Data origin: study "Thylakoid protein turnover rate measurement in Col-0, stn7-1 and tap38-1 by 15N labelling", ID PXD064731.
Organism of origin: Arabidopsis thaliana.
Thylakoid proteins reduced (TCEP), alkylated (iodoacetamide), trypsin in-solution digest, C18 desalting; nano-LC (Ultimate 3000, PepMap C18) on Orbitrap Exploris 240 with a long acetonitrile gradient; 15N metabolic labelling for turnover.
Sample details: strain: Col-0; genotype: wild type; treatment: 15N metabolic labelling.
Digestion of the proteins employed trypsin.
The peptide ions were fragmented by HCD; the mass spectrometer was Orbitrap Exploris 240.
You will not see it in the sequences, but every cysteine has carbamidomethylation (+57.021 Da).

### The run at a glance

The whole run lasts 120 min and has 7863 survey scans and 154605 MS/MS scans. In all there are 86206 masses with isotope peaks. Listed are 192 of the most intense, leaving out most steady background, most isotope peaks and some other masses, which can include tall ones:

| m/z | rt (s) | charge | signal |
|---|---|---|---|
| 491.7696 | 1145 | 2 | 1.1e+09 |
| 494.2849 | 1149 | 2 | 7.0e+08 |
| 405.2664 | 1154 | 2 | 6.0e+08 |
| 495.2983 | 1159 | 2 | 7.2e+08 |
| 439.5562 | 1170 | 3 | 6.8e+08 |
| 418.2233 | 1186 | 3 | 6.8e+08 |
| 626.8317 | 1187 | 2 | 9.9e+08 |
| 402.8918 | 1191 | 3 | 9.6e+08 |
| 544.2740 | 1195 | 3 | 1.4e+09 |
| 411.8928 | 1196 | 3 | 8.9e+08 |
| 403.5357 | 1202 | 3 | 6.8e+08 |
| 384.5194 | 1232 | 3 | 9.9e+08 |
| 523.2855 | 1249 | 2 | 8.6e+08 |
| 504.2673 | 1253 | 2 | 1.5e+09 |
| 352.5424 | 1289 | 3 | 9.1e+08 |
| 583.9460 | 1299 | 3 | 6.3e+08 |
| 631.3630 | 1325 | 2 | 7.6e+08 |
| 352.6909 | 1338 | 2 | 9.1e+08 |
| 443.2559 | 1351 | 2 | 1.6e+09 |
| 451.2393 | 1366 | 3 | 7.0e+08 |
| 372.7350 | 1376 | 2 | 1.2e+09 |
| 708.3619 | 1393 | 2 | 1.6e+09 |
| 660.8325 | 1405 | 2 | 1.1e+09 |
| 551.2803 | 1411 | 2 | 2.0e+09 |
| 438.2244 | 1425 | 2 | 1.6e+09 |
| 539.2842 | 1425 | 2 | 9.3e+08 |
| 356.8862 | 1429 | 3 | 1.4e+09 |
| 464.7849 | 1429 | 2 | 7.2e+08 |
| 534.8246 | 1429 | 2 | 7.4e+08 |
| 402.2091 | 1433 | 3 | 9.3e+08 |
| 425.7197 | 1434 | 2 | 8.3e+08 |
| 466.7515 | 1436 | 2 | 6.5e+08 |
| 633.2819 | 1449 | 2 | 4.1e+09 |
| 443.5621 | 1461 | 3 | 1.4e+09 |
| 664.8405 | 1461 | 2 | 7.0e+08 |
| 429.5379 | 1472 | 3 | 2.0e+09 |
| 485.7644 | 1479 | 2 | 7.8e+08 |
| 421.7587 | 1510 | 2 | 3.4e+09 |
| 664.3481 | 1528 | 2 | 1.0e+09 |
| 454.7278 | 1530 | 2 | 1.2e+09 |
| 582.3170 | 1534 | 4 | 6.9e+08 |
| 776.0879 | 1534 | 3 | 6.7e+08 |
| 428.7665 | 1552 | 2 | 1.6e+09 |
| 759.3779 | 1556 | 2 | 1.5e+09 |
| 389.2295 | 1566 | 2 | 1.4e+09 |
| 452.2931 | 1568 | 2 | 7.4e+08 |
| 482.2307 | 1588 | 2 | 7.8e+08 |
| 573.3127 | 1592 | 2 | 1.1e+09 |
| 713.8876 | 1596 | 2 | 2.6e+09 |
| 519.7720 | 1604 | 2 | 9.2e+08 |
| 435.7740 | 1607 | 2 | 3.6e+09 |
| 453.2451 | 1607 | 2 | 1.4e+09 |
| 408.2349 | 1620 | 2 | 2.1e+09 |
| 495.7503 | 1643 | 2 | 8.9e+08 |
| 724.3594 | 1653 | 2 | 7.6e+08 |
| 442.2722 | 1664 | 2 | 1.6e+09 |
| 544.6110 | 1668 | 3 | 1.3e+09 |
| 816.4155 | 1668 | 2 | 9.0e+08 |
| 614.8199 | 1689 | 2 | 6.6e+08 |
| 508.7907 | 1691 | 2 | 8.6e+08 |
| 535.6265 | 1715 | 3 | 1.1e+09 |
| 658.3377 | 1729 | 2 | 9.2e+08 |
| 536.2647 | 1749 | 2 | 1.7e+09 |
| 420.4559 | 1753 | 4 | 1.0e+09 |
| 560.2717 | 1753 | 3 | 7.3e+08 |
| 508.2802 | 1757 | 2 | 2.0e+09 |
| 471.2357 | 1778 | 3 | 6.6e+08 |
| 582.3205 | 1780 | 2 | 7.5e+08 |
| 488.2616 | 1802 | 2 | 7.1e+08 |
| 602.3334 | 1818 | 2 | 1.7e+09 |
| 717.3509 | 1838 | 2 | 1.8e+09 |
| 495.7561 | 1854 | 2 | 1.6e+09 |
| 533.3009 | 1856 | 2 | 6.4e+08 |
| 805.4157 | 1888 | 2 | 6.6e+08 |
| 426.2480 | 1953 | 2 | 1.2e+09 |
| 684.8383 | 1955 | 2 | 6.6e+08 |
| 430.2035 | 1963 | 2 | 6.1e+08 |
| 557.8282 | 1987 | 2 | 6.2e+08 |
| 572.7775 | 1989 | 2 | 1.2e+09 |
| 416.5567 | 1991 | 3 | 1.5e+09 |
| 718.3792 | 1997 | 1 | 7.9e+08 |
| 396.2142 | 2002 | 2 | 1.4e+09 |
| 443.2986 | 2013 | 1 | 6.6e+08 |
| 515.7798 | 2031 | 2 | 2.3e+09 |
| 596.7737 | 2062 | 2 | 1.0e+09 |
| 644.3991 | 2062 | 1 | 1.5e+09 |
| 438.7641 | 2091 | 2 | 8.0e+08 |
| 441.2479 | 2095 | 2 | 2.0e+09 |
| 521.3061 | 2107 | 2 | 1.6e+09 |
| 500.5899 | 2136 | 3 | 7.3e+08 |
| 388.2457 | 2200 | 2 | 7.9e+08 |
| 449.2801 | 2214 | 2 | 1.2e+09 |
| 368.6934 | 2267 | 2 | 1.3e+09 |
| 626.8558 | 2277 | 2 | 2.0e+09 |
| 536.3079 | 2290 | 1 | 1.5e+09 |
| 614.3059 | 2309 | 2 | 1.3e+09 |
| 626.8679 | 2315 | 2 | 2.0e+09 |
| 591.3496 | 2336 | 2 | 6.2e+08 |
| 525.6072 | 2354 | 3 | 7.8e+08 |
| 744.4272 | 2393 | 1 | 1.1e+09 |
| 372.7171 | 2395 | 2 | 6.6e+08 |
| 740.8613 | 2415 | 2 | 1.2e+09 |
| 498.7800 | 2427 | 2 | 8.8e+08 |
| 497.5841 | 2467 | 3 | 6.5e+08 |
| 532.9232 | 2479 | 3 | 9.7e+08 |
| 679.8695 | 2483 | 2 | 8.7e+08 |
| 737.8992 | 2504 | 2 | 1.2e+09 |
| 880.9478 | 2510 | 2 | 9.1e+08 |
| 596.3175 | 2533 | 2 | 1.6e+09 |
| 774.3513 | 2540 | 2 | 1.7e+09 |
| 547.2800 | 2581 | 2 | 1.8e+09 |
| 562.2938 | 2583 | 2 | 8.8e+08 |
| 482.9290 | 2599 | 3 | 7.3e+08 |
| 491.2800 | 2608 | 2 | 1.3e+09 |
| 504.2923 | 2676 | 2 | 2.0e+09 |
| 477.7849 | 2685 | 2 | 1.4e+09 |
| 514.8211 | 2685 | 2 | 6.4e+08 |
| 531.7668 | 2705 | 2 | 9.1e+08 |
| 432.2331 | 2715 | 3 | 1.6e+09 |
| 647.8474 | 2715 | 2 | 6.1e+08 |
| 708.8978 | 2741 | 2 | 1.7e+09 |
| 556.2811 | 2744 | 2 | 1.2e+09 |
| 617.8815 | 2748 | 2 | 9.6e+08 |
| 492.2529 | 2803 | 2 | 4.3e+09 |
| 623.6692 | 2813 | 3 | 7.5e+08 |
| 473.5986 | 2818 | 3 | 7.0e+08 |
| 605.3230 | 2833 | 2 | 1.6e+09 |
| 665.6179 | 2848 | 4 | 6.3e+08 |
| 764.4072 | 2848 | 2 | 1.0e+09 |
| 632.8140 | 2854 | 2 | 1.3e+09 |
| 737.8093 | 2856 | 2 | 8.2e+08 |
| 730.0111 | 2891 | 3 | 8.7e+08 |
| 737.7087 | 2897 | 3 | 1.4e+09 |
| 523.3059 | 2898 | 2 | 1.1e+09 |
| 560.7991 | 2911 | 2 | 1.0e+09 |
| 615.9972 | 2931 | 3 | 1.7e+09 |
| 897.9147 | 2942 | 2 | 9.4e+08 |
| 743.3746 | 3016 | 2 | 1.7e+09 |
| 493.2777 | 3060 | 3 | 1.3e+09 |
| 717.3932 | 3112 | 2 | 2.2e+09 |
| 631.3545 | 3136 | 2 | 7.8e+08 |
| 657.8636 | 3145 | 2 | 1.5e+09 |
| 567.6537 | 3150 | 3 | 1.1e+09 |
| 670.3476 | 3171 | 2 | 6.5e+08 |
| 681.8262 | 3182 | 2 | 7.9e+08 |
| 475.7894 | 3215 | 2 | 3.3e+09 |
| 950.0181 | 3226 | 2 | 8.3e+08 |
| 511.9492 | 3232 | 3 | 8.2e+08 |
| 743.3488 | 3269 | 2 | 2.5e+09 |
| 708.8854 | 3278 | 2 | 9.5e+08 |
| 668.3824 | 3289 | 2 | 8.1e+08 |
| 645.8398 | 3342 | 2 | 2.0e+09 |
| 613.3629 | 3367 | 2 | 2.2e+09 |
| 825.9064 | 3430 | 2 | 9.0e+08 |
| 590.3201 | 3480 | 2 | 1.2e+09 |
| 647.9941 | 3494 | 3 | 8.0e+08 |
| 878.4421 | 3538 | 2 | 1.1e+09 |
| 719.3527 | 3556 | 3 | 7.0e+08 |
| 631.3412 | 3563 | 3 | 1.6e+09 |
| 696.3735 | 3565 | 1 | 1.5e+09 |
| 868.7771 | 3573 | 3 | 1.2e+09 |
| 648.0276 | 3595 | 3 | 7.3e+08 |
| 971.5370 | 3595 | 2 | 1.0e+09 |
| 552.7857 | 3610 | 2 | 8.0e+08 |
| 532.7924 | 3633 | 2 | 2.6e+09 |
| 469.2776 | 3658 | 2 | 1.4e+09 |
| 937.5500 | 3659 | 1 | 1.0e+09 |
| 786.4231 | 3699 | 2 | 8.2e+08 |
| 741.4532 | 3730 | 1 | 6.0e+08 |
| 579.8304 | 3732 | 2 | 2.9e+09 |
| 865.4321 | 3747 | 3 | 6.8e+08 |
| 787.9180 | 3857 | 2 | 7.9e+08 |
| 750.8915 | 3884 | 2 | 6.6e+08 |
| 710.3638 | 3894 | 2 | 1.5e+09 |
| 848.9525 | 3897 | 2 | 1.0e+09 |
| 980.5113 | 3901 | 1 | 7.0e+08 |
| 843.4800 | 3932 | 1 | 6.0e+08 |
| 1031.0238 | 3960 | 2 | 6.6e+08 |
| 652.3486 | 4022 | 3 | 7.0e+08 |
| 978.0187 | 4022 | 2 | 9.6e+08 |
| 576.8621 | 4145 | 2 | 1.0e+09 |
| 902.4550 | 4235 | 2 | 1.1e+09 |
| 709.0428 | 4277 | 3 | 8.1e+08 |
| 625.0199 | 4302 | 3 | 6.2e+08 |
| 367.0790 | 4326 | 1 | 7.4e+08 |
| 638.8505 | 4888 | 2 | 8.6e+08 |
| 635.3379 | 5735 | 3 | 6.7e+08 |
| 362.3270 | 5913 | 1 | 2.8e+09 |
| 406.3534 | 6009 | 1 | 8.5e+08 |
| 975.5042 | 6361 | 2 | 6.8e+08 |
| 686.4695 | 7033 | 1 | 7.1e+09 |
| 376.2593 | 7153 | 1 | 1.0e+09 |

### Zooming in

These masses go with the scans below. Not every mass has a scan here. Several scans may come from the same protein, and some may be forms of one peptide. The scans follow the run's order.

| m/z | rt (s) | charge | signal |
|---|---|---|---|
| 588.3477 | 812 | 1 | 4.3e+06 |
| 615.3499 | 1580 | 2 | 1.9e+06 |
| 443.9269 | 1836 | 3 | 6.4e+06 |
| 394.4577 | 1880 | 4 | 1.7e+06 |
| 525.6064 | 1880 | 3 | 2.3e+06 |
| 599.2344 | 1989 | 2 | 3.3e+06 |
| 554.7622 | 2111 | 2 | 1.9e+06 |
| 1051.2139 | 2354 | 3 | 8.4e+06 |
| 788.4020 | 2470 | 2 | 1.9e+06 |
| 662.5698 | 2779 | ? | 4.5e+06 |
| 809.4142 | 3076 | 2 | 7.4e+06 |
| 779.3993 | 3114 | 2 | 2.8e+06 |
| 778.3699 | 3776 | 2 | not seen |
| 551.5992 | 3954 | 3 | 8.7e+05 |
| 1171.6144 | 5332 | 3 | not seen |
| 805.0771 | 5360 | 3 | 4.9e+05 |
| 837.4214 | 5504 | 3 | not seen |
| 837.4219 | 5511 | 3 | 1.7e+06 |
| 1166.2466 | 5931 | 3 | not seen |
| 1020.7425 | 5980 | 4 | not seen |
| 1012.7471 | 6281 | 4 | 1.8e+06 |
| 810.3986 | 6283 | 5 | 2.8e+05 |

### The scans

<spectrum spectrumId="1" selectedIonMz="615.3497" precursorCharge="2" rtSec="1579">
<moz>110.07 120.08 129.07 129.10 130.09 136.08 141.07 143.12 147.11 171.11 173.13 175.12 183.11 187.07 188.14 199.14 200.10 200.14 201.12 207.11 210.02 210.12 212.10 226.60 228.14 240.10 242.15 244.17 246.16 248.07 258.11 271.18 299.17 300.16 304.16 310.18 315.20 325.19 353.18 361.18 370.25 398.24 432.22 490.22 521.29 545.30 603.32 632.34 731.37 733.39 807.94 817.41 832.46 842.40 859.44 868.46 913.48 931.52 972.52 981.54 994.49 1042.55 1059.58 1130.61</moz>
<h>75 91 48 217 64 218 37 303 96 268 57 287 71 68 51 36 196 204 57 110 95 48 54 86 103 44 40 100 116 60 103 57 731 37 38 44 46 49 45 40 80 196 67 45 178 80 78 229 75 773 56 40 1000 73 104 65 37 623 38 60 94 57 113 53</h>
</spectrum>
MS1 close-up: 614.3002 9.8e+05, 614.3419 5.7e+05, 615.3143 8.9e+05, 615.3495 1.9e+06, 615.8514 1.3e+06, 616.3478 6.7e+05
Peak labels: 143.12 -> a2, 171.11 -> b2, 173.13 -> internal VT-CO, 175.12 -> y1, 183.11 -> internal VT-H2O, 199.14 -> internal VV, 200.10 -> internal AQ, 200.14 -> internal QV-CO, 201.12 -> internal VT, 228.14 -> internal QV, 240.10 -> internal QE-H2O, 242.15 -> internal LQ, 258.11 -> internal QE, 271.18 -> a3, 299.17 -> b3, 304.16 -> y2, 398.24 -> b4, 432.22 -> y3, 521.29 -> y9-H2O++, 545.30 -> y4, 632.34 -> y5, 733.39 -> y6, 832.46 -> y7, 931.52 -> y8, 1042.55 -> y9-NH3, 1059.58 -> y9
Matches:
1) VAQVVTSLQER [99%]
Protein: ATP synthase subunit alpha, chloroplastic (atpA, P56757)

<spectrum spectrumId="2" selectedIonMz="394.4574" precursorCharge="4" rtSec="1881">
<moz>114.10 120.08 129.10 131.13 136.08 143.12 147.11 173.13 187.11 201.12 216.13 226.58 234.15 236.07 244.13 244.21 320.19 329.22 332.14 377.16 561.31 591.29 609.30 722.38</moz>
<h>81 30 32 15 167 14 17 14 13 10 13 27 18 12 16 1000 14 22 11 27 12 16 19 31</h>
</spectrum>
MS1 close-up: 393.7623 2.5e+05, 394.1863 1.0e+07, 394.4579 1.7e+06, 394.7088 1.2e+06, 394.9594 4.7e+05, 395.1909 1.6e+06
Peak labels: 129.10 -> y1-H2O, 136.08 -> immonium Y, 147.11 -> y1, 216.13 -> y2-H2O, 234.15 -> y2, 329.22 -> y3-H2O, 377.16 -> b3-H2O, 591.29 -> b5-H2O, 609.30 -> b5, 722.38 -> b6
Matches:
1) EQHTLIIYDDLSK [90%]
Protein: ATP synthase subunit alpha, chloroplastic (atpA, P56757)

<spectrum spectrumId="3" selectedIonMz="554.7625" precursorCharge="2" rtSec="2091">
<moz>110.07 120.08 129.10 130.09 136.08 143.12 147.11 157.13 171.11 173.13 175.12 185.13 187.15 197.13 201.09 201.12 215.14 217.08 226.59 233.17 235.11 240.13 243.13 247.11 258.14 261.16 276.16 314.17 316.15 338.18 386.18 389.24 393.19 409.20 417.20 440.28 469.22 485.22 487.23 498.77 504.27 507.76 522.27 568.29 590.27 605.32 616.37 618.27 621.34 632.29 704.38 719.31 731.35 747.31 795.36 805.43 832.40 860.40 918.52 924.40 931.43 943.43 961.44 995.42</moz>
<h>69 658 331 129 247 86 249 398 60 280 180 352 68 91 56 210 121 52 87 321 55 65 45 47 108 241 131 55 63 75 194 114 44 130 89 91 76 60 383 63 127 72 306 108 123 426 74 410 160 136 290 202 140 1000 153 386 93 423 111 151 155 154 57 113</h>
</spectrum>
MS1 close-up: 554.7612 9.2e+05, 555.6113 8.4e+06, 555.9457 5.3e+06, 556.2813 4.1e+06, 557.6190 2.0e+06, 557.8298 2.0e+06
Peak labels: 120.08 -> immonium F, 136.08 -> immonium Y, 157.13 -> a2, 175.12 -> y1, 185.13 -> b2, 314.17 -> b3, 338.18 -> y2, 485.22 -> y3, 568.29 -> y4-CH4SO, 632.29 -> y4, 731.35 -> y5-CH4SO, 795.36 -> y5, 860.40 -> y6-CH4SO, 924.40 -> y6, 931.43 -> y7-CH4SO, 995.42 -> y7
Matches:
1) LAEYFM(+15.99)YR [98%]
Protein: ATP synthase subunit alpha, chloroplastic (atpA, P56757)

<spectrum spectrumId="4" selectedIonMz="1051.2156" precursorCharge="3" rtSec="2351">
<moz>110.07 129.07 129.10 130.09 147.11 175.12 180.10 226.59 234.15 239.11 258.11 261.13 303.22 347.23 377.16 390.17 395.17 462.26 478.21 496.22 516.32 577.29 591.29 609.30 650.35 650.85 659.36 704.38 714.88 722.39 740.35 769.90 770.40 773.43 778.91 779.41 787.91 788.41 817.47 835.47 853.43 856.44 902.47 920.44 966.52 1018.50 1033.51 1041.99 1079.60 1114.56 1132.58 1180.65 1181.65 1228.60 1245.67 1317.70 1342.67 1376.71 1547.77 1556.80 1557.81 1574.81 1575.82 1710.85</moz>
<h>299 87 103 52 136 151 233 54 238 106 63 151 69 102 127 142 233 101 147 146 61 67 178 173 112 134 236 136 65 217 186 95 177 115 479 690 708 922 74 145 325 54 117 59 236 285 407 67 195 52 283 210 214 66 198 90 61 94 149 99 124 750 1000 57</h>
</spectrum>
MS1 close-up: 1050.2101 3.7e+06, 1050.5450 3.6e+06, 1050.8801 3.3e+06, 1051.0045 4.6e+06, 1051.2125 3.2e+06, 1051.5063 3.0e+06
Peak labels: 110.07 -> immonium H, 175.12 -> y1, 258.11 -> b2, 377.16 -> b3-H2O, 395.17 -> b3, 478.21 -> b4-H2O, 496.22 -> b4, 591.29 -> b5-H2O, 609.30 -> b5, 704.38 -> b6-H2O, 722.39 -> b6, 769.90 -> b13-H2O++, 770.40 -> b13-NH3++, 778.91 -> b13++, 779.41 -> b13++ isotope, 817.47 -> b7-H2O, 835.47 -> b7, 1228.60 -> b10, 1556.80 -> b13, 1557.81 -> b13 isotope
Matches:
1) EQHTLIIYDDLSKQAQAYRQM(+15.99)SLLLR with an M+2 precursor [25%]
2) EQHTLIIYDDLSKQAQAYRQ(+0.98)M(+15.99)SLLLR with an M+1 precursor [20%]
3) EQHTLIIYDDLSKQAQ(+0.98)AYRQM(+15.99)SLLLR with an M+1 precursor [20%]
4) EQHTLIIYDDLSKQ(+0.98)AQAYRQM(+15.99)SLLLR with an M+1 precursor [20%]
Protein: ATP synthase subunit alpha, chloroplastic (atpA, P56757)

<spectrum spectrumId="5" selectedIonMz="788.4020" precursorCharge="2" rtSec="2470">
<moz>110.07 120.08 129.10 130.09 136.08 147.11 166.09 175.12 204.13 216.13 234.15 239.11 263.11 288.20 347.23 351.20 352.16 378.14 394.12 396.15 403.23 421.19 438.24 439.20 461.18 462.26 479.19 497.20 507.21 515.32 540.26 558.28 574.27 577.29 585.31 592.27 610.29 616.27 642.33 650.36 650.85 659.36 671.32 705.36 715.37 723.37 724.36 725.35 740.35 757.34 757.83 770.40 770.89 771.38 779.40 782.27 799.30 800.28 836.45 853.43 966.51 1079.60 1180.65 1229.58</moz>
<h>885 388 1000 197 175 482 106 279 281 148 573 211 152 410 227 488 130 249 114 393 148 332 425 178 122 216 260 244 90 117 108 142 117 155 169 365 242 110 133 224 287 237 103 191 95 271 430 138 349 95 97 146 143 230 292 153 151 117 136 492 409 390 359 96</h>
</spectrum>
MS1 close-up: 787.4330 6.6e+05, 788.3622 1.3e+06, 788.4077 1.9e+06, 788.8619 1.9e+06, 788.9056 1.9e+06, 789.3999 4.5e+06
Compared with scan 2, the neutral mass is about 0.99 Da heavier. Shared peaks include scan 2's y1 and y2. Moved by the same mass: scan 2's b5 to 610.29, b6 to 723.37.
Peak labels: 110.07 -> immonium H, 129.10 -> y1-H2O, 130.09 -> y1-NH3, 136.08 -> immonium Y, 147.11 -> y1, 216.13 -> y2-H2O, 234.15 -> y2, 239.11 -> internal HT, 347.23 -> y3, 378.14 -> b3-H2O, 394.12 -> internal YDD, 396.15 -> b3, 462.26 -> y4, 479.19 -> b4-H2O, 497.20 -> b4, 577.29 -> y5, 592.27 -> b5-H2O, 610.29 -> b5, 650.36 -> y11-H2O++, 650.85 -> y11-H2O++ isotope, 659.36 -> y11++, 705.36 -> b6-H2O, 715.37 -> y12-NH3++, 723.37 -> b6, 740.35 -> y6, 779.40 -> p-H2O++, 836.45 -> b7, 853.43 -> y7, 966.51 -> y8, 1079.60 -> y9, 1180.65 -> y10, 1229.58 -> b10
Matches:
1) EQ(+0.98)HTLIIYDDLSK [98%]
Protein: ATP synthase subunit alpha, chloroplastic (atpA, P56757)

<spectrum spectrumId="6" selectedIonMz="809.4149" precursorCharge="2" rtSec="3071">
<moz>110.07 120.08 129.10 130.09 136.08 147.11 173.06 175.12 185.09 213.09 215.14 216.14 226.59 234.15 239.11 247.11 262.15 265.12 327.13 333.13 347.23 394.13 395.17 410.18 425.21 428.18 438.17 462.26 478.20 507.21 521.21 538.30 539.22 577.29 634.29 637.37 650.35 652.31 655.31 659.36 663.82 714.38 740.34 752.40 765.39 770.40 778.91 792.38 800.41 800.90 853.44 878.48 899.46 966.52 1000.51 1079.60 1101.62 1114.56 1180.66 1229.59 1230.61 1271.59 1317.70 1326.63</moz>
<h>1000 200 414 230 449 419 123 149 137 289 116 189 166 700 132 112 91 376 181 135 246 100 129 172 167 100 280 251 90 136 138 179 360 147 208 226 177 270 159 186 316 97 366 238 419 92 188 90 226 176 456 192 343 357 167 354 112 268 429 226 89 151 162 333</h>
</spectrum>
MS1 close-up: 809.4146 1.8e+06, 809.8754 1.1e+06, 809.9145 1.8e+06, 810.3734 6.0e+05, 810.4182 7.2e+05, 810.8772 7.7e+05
Relative to scan 2, this peptide measures about 43.01 Da heavier. Shared peaks include scan 2's y1 and y2. Moved by the same mass: that scan's b5 to 652.31, b6 to 765.39.
Peak labels: 110.07 -> immonium H, 129.10 -> y1-H2O, 130.09 -> y1-NH3, 136.08 -> immonium Y, 147.11 -> y1, 173.06 -> b1, 215.14 -> internal TL, 216.14 -> y2-H2O, 234.15 -> y2, 239.11 -> internal HT, 347.23 -> y3, 394.13 -> internal YDD, 410.18 -> a3, 438.17 -> b3, 462.26 -> y4, 507.21 -> internal IYDD, 521.21 -> b4-H2O, 539.22 -> b4, 577.29 -> y5, 634.29 -> b5-H2O, 650.35 -> y11-H2O++, 652.31 -> b5, 659.36 -> y11++, 714.38 -> y12-H2O++, 740.34 -> y6, 765.39 -> b6, 800.41 -> p-H2O++, 800.90 -> p-NH3++, 853.44 -> y7, 878.48 -> b7, 966.52 -> y8, 1079.60 -> y9, 1180.66 -> y10, 1271.59 -> b10, 1317.70 -> y11
Matches:
1) (+43.01)-EQHTLIIYDDLSK [90%]
Protein: ATP synthase subunit alpha, chloroplastic (atpA, P56757)

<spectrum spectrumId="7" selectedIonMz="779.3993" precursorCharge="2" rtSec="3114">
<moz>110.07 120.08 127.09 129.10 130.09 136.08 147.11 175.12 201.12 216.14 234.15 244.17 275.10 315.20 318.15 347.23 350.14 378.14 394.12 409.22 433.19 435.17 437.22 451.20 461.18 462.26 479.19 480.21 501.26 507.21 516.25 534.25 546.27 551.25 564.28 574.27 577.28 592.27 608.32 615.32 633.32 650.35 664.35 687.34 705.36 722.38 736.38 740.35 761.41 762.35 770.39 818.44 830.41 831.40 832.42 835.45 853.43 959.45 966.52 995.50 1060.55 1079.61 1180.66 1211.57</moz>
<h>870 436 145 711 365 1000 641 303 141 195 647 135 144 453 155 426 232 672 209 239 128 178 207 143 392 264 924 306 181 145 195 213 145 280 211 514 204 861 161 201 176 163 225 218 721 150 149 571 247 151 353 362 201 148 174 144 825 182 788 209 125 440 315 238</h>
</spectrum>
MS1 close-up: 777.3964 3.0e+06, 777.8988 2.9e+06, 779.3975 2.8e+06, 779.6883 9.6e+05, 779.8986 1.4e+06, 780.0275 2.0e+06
Relative to scan 2, the neutral mass is about 17.02 Da lighter. Shared peaks include that scan's y1 and y2. Moved by the same mass: scan 2's b5 to 592.27, b6 to 705.36.
Peak labels: 110.07 -> immonium H, 129.10 -> y1-H2O, 130.09 -> y1-NH3, 136.08 -> immonium Y, 147.11 -> y1, 201.12 -> internal LS, 216.14 -> y2-H2O, 234.15 -> y2, 347.23 -> y3, 350.14 -> a3, 378.14 -> b3, 394.12 -> internal YDD, 451.20 -> a4, 461.18 -> b4-H2O, 462.26 -> y4, 479.19 -> b4, 507.21 -> internal IYDD, 564.28 -> a5, 574.27 -> b5-H2O, 577.28 -> y5, 592.27 -> b5, 650.35 -> y11-H2O++, 687.34 -> b6-H2O, 705.36 -> b6, 740.35 -> y6, 770.39 -> p-H2O++, 818.44 -> b7, 853.43 -> y7, 966.52 -> y8, 1079.61 -> y9, 1180.66 -> y10, 1211.57 -> b10
Matches:
1) EQ(-17.03)HTLIIYDDLSK [70%]
2) something unlisted [30%]
Protein: ATP synthase subunit alpha, chloroplastic (atpA, P56757), if the peptide is right

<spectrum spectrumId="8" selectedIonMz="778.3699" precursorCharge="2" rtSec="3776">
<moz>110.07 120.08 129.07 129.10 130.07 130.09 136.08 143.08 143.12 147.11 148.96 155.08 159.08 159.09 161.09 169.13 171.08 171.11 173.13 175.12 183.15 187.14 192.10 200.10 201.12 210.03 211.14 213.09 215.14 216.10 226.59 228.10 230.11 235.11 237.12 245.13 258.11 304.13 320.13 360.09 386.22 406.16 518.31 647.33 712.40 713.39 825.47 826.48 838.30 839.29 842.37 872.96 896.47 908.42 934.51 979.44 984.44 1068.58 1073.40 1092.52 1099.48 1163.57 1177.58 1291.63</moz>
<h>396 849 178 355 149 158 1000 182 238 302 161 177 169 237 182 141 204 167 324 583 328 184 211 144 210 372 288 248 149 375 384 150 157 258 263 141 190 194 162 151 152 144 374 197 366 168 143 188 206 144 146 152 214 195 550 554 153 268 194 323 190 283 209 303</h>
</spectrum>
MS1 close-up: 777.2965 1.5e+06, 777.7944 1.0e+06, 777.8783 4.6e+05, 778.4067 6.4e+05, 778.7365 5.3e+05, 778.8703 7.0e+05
Peak labels: 120.08 -> immonium F, 136.08 -> immonium Y, 175.12 -> y1, 200.10 -> internal GAA, 230.11 -> internal TGA, 237.12 -> a2, 304.13 -> b3-H2O, 979.44 -> y7, 1092.52 -> y8, 1163.57 -> y9, 1291.63 -> y11
Matches:
1) YTGAALAEYFMYR [75%]
2) something unlisted [25%]
Protein: ATP synthase subunit alpha, chloroplastic (atpA, P56757), if the peptide is right

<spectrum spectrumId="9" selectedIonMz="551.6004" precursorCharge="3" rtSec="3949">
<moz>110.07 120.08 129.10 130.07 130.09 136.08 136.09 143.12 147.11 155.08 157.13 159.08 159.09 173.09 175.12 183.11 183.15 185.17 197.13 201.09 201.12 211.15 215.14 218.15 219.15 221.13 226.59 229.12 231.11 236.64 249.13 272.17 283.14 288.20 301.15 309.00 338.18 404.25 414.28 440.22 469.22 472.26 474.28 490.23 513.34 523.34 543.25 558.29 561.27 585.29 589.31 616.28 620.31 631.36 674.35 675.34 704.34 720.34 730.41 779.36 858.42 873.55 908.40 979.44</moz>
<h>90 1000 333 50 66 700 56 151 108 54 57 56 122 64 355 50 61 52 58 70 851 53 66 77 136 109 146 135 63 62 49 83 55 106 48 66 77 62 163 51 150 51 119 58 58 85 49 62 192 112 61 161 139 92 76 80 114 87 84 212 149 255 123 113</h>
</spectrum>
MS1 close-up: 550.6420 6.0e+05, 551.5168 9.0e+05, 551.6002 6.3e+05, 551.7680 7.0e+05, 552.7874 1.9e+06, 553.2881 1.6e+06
Peak labels: 120.08 -> immonium F, 136.08 -> immonium Y, 175.12 -> y1, 301.15 -> internal TGAA, 338.18 -> y2, 469.22 -> y3, 490.23 -> b5, 543.25 -> b6-H2O, 561.27 -> b6, 674.35 -> b7, 779.36 -> y5, 908.40 -> y6, 979.44 -> y7
Matches:
1) PYTGAALAEYFMYR [99%]
Protein: ATP synthase subunit alpha, chloroplastic (atpA, P56757)

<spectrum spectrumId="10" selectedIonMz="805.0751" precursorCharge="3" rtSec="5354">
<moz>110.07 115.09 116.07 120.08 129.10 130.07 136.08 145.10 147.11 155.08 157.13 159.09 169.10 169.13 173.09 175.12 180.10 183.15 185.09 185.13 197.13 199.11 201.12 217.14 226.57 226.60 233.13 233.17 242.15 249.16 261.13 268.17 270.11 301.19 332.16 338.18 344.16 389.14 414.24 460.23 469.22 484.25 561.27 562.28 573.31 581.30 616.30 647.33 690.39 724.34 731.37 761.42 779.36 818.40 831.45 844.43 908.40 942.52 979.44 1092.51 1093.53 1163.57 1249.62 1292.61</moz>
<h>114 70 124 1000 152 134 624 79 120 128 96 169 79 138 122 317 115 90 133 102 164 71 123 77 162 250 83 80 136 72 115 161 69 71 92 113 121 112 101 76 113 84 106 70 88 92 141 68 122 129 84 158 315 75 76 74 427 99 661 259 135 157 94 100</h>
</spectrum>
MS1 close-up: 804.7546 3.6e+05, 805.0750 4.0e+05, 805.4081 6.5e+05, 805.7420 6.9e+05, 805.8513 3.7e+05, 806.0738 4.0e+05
Compared with scan 9, this peptide measures about 760.42 Da heavier. Shared peaks include that scan's y1, y2, y3, y5, y6 and y7.
Peak labels: 120.08 -> immonium F, 136.08 -> immonium Y, 145.10 -> a2, 155.08 -> b2-H2O, 157.13 -> internal LA-CO, 169.10 -> internal AP, 173.09 -> b2, 175.12 -> y1, 185.13 -> internal LA, 226.60 -> y3-NH3++, 233.13 -> internal PY-CO, 242.15 -> internal LQ, 261.13 -> internal PY, 268.17 -> b3-H2O, 332.16 -> internal APY, 338.18 -> y2, 414.24 -> b4, 469.22 -> y3, 561.27 -> internal PYTGAA, 616.30 -> y4, 690.39 -> b6, 761.42 -> b7, 779.36 -> y5, 908.40 -> y6, 979.44 -> y7, 1092.51 -> y8, 1163.57 -> y9
Matches:
1) ATLQYLAPYTGAALAEYFMYR [99%]
Protein: ATP synthase subunit alpha, chloroplastic (atpA, P56757)

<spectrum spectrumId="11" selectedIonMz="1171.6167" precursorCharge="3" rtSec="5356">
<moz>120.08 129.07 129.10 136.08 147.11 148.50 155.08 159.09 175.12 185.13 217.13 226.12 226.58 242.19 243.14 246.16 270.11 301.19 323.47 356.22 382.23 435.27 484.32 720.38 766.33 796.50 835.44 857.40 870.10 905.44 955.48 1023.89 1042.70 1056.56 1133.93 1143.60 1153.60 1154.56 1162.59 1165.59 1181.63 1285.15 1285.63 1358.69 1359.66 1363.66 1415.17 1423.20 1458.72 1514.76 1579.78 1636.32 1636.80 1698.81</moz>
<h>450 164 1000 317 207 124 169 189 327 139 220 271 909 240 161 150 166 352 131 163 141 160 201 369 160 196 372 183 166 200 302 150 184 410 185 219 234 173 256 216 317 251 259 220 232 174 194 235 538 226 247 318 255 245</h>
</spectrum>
Peak labels: 120.08 -> immonium F, 175.12 -> y1, 242.19 -> b2, 246.16 -> y2, 301.19 -> internal KAT, 484.32 -> b4, 796.50 -> b7, 955.48 -> y17++, 1165.59 -> p-H2O+++, 1285.63 -> y23++, 1423.20 -> y25++, 1458.72 -> y26++, 1579.78 -> y28++, 1636.32 -> y29++
Matches:
1) LKLELAQFAELEAFSQ(+0.98)FSSDLDKATQNQLAR [25%]
2) LKLELAQFAELEAFSQFSSDLDKATQ(+0.98)NQLAR [20%]
3) LKLELAQFAELEAFSQFSSDLDKATQNQ(+0.98)LAR [20%]
4) LKLELAQFAELEAFSQFSSDLDKATQN(+0.98)QLAR [15%]
5) something unlisted [20%]
Protein: ATP synthase subunit alpha, chloroplastic (atpA, P56757), if the peptide is right

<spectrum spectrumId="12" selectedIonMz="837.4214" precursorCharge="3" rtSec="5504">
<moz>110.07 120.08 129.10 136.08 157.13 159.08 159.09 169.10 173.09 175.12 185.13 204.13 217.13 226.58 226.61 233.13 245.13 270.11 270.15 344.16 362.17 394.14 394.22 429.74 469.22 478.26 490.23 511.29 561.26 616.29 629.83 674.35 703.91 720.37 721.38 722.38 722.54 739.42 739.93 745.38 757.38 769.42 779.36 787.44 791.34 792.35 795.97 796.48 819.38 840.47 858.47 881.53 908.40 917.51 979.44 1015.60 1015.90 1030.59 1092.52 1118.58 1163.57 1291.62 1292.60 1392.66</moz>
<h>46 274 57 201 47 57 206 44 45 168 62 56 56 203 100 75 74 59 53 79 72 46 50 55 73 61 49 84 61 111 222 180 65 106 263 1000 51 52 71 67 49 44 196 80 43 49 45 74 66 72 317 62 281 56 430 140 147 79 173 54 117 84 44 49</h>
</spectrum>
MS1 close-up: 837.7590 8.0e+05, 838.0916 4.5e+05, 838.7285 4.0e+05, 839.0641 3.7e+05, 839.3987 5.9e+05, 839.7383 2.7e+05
Relative to scan 10, this peptide measures about 97.04 Da heavier. The peaks in common include that scan's y1, y3, y4, y5, y6, y7, y8 and y9. Moved by the same mass: scan 10's b4 to 511.29 (b5 here), b6 to 787.44 (b7 here), b7 to 858.47 (b8 here).
Peak labels: 120.08 -> immonium F, 136.08 -> immonium Y, 157.13 -> internal LA-CO, 159.08 -> internal TG, 169.10 -> b2, 173.09 -> internal AT, 175.12 -> y1, 185.13 -> internal LA, 270.15 -> b3, 344.16 -> internal PYT-H2O, 362.17 -> internal PYT, 469.22 -> y3, 490.23 -> y7++, 511.29 -> b5, 616.29 -> y4, 674.35 -> b6, 769.42 -> b7-H2O, 779.36 -> y5, 787.44 -> b7, 840.47 -> b8-H2O, 858.47 -> b8, 908.40 -> y6, 979.44 -> y7, 1092.52 -> y8, 1118.58 -> b10, 1163.57 -> y9, 1291.62 -> y11, 1392.66 -> y12
Matches:
1) PATLQYLAPYTGAALAEYFMYR [99%]
Protein: ATP synthase subunit alpha, chloroplastic (atpA, P56757)

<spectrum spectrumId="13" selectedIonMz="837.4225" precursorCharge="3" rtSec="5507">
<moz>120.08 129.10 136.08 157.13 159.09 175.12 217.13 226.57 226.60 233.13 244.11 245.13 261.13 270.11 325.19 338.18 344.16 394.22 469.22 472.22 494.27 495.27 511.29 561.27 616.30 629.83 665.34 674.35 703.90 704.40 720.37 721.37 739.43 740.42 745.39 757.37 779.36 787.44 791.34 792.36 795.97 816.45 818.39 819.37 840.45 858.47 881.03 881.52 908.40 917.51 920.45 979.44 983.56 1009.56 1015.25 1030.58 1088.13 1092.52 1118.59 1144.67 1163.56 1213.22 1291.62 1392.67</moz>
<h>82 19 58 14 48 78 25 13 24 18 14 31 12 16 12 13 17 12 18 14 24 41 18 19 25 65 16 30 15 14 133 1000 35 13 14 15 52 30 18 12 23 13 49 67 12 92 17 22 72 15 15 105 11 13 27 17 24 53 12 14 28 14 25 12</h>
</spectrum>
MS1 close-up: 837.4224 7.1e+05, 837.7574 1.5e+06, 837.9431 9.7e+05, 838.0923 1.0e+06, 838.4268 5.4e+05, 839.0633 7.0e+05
Same precursor as scan 12 and at about the same time. The peaks in common include that scan's y4, y5, y6, y7, y8, y9, y11 and y12.
Peak labels: 120.08 -> immonium F, 136.08 -> immonium Y, 175.12 -> y1, 226.60 -> y3-NH3++, 338.18 -> y2, 469.22 -> y3, 511.29 -> b5, 561.27 -> internal PYTGAA, 616.30 -> y4, 674.35 -> b6, 779.36 -> y5, 787.44 -> b7, 818.39 -> y14-NH3++, 840.45 -> b8-H2O, 858.47 -> b8, 908.40 -> y6, 979.44 -> y7, 1092.52 -> y8, 1118.59 -> b10, 1163.56 -> y9, 1291.62 -> y11, 1392.67 -> y12
Matches:
1) PATLQYLAPYTGAALAEYFMYR [99%]
Protein: ATP synthase subunit alpha, chloroplastic (atpA, P56757)

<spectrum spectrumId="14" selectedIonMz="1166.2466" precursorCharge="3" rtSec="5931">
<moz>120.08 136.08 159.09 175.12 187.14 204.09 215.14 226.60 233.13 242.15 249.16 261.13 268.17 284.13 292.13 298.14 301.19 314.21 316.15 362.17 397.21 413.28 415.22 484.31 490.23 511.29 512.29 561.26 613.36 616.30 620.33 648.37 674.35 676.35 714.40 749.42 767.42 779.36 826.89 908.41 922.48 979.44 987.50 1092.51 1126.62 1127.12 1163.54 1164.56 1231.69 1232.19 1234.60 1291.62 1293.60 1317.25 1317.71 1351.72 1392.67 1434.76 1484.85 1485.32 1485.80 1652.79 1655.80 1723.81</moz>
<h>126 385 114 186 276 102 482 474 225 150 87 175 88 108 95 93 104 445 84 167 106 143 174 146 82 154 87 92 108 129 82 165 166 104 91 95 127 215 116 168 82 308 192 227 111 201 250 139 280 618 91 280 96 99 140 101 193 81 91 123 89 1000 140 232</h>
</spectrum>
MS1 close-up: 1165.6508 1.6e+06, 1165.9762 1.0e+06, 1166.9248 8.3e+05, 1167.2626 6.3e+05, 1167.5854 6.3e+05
Compared with scan 13, the neutral mass is about 986.47 Da heavier. Recurring here: that scan's y4, y5, y6, y7, y8, y9, y11 and y12.
Peak labels: 120.08 -> immonium F, 136.08 -> immonium Y, 175.12 -> y1, 187.14 -> a2, 215.14 -> b2, 233.13 -> internal PY-CO, 242.15 -> internal LQ, 261.13 -> internal PY, 292.13 -> internal QY, 314.21 -> b3, 362.17 -> internal PYT, 413.28 -> b4, 484.31 -> b5, 490.23 -> internal PYTGA, 511.29 -> internal PATLQ, 613.36 -> b6, 616.30 -> y4, 714.40 -> b7, 767.42 -> b8-H2O, 779.36 -> y5, 826.89 -> y14++, 908.41 -> y6, 979.44 -> y7, 987.50 -> b10, 1092.51 -> y8, 1163.54 -> y9, 1234.60 -> y10, 1291.62 -> y11, 1351.72 -> b14-H2O, 1392.67 -> y12, 1652.79 -> y14, 1723.81 -> y15
Matches:
1) TIVVAETADSPATLQYLAPYTGAALAEYFMYR [99%]
Protein: ATP synthase subunit alpha, chloroplastic (atpA, P56757)

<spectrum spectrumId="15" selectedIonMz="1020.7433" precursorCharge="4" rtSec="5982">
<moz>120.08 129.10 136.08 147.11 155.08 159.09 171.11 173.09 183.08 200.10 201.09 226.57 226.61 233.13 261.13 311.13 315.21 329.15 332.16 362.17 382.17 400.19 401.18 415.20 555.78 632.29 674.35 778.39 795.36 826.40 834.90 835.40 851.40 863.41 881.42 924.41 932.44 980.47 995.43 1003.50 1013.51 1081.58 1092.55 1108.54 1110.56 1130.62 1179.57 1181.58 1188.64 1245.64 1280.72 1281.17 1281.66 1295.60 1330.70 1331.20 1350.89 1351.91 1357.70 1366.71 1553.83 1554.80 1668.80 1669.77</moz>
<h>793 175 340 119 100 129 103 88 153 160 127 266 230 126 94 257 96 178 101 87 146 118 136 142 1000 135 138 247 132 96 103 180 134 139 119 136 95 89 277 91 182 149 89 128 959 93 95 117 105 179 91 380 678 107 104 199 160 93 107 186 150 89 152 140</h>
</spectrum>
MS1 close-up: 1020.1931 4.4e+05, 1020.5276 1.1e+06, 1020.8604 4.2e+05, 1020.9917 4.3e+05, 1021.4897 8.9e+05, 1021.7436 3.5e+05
Relative to scan 3, the neutral mass is about 2971.43 Da heavier. The peaks in common include that scan's y4, y5, y6 and y7.
Peak labels: 120.08 -> immonium F, 136.08 -> immonium Y, 200.10 -> internal GAA, 332.16 -> internal APY, 632.29 -> y4, 795.36 -> y5, 826.40 -> y14-NH3++, 834.90 -> y14++, 835.40 -> y14++ isotope, 863.41 -> b8-H2O, 881.42 -> b8, 924.41 -> y6, 980.47 -> b9, 995.43 -> y7, 1108.54 -> y8, 1179.57 -> y9, 1668.80 -> y14
Matches:
1) GAM(+15.99)EYTIVVAETADSPATLQYLAPYTGAALAEYFM(+15.99)YR [60%]
2) something unlisted [40%]
Protein: ATP synthase subunit alpha, chloroplastic (atpA, P56757), if the peptide is right

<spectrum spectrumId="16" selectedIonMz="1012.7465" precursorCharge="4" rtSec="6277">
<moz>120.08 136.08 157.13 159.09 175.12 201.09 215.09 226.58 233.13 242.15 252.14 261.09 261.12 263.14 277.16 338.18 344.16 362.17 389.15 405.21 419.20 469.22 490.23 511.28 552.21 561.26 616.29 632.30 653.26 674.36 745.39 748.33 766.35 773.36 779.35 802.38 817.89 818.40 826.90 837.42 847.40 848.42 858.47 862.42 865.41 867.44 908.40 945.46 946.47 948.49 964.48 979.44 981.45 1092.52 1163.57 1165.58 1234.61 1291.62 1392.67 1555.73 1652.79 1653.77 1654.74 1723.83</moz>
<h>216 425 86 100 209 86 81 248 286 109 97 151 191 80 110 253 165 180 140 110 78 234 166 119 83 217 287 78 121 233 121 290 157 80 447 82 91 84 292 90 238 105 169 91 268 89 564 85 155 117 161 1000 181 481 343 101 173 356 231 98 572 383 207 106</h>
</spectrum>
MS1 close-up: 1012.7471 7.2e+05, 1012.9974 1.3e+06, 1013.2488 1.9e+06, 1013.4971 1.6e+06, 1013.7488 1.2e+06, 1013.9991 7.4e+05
Relative to scan 14, this peptide measures about 551.24 Da heavier. Recurring here: scan 14's y8, y9, y10, y11, y12, y14, y14++ and y15.
Peak labels: 120.08 -> immonium F, 136.08 -> immonium Y, 175.12 -> y1, 201.09 -> internal AE, 233.13 -> internal PY-CO, 242.15 -> internal LQ, 261.09 -> internal ME, 261.12 -> internal PY, 277.16 -> internal YL, 338.18 -> y2, 344.16 -> internal PYT-H2O, 362.17 -> internal PYT, 389.15 -> b4, 405.21 -> internal LQY, 419.20 -> internal PYTG, 469.22 -> y3, 490.23 -> y7++, 552.21 -> b5, 561.26 -> internal PYTGAA, 616.29 -> y4, 653.26 -> b6, 674.36 -> internal PATLQY, 748.33 -> b7-H2O, 766.35 -> b7, 779.35 -> y5, 817.89 -> y14-H2O++, 826.90 -> y14++, 837.42 -> a8, 847.40 -> b8-H2O, 862.42 -> y15++, 865.41 -> b8, 908.40 -> y6, 946.47 -> b9-H2O, 964.48 -> b9, 979.44 -> y7, 1092.52 -> y8, 1163.57 -> y9, 1234.61 -> y10, 1291.62 -> y11, 1392.67 -> y12, 1555.73 -> y13, 1652.79 -> y14, 1723.83 -> y15
Matches:
1) GAMEYTIVVAETADSPATLQYLAPYTGAALAEYFMYR [99%]
Protein: ATP synthase subunit alpha, chloroplastic (atpA, P56757)

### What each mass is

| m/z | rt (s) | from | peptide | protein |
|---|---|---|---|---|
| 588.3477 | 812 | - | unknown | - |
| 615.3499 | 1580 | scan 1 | VAQVVTSLQER | atpA |
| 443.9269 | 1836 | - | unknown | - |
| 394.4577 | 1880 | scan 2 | EQHTLIIYDDLSK | atpA |
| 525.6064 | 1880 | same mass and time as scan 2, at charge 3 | EQHTLIIYDDLSK | atpA |
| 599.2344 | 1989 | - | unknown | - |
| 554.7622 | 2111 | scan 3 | LAEYFM(+15.99)YR | atpA |
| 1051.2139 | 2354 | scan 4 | EQHTLIIYDDLSKQAQAYRQM(+15.99)SLLLR with an M+2 precursor (uncertain) | atpA |
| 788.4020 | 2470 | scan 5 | EQ(+0.98)HTLIIYDDLSK | atpA |
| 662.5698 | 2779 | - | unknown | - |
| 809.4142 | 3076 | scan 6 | (+43.01)-EQHTLIIYDDLSK | atpA |
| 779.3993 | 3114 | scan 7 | EQ(-17.03)HTLIIYDDLSK (uncertain) | atpA, if the peptide is right |
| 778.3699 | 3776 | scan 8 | YTGAALAEYFMYR (uncertain) | atpA, if the peptide is right |
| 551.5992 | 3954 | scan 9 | PYTGAALAEYFMYR | atpA |
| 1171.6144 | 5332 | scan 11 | LKLELAQFAELEAFSQ(+0.98)FSSDLDKATQNQLAR (only a guess) | atpA, if the peptide is right |
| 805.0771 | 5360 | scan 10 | ATLQYLAPYTGAALAEYFMYR | atpA |
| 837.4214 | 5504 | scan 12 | PATLQYLAPYTGAALAEYFMYR | atpA |
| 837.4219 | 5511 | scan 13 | PATLQYLAPYTGAALAEYFMYR | atpA |
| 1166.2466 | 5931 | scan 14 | TIVVAETADSPATLQYLAPYTGAALAEYFMYR | atpA |
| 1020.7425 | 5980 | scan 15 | GAM(+15.99)EYTIVVAETADSPATLQYLAPYTGAALAEYFM(+15.99)YR (uncertain) | atpA, if the peptide is right |
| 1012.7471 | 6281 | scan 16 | GAMEYTIVVAETADSPATLQYLAPYTGAALAEYFMYR | atpA |
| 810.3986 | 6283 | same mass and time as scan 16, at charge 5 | GAMEYTIVVAETADSPATLQYLAPYTGAALAEYFMYR | atpA |

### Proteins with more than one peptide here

- Scans 1, 2, 3, 4, 5, 6, 9, 10, 12, 13, 14 and 16: 9 peptides of ATP synthase subunit alpha, chloroplastic (atpA, P56757). These scans cover residues 206-279 of its 507 residues. Scans 7, 8, 11 and 15 may belong here too.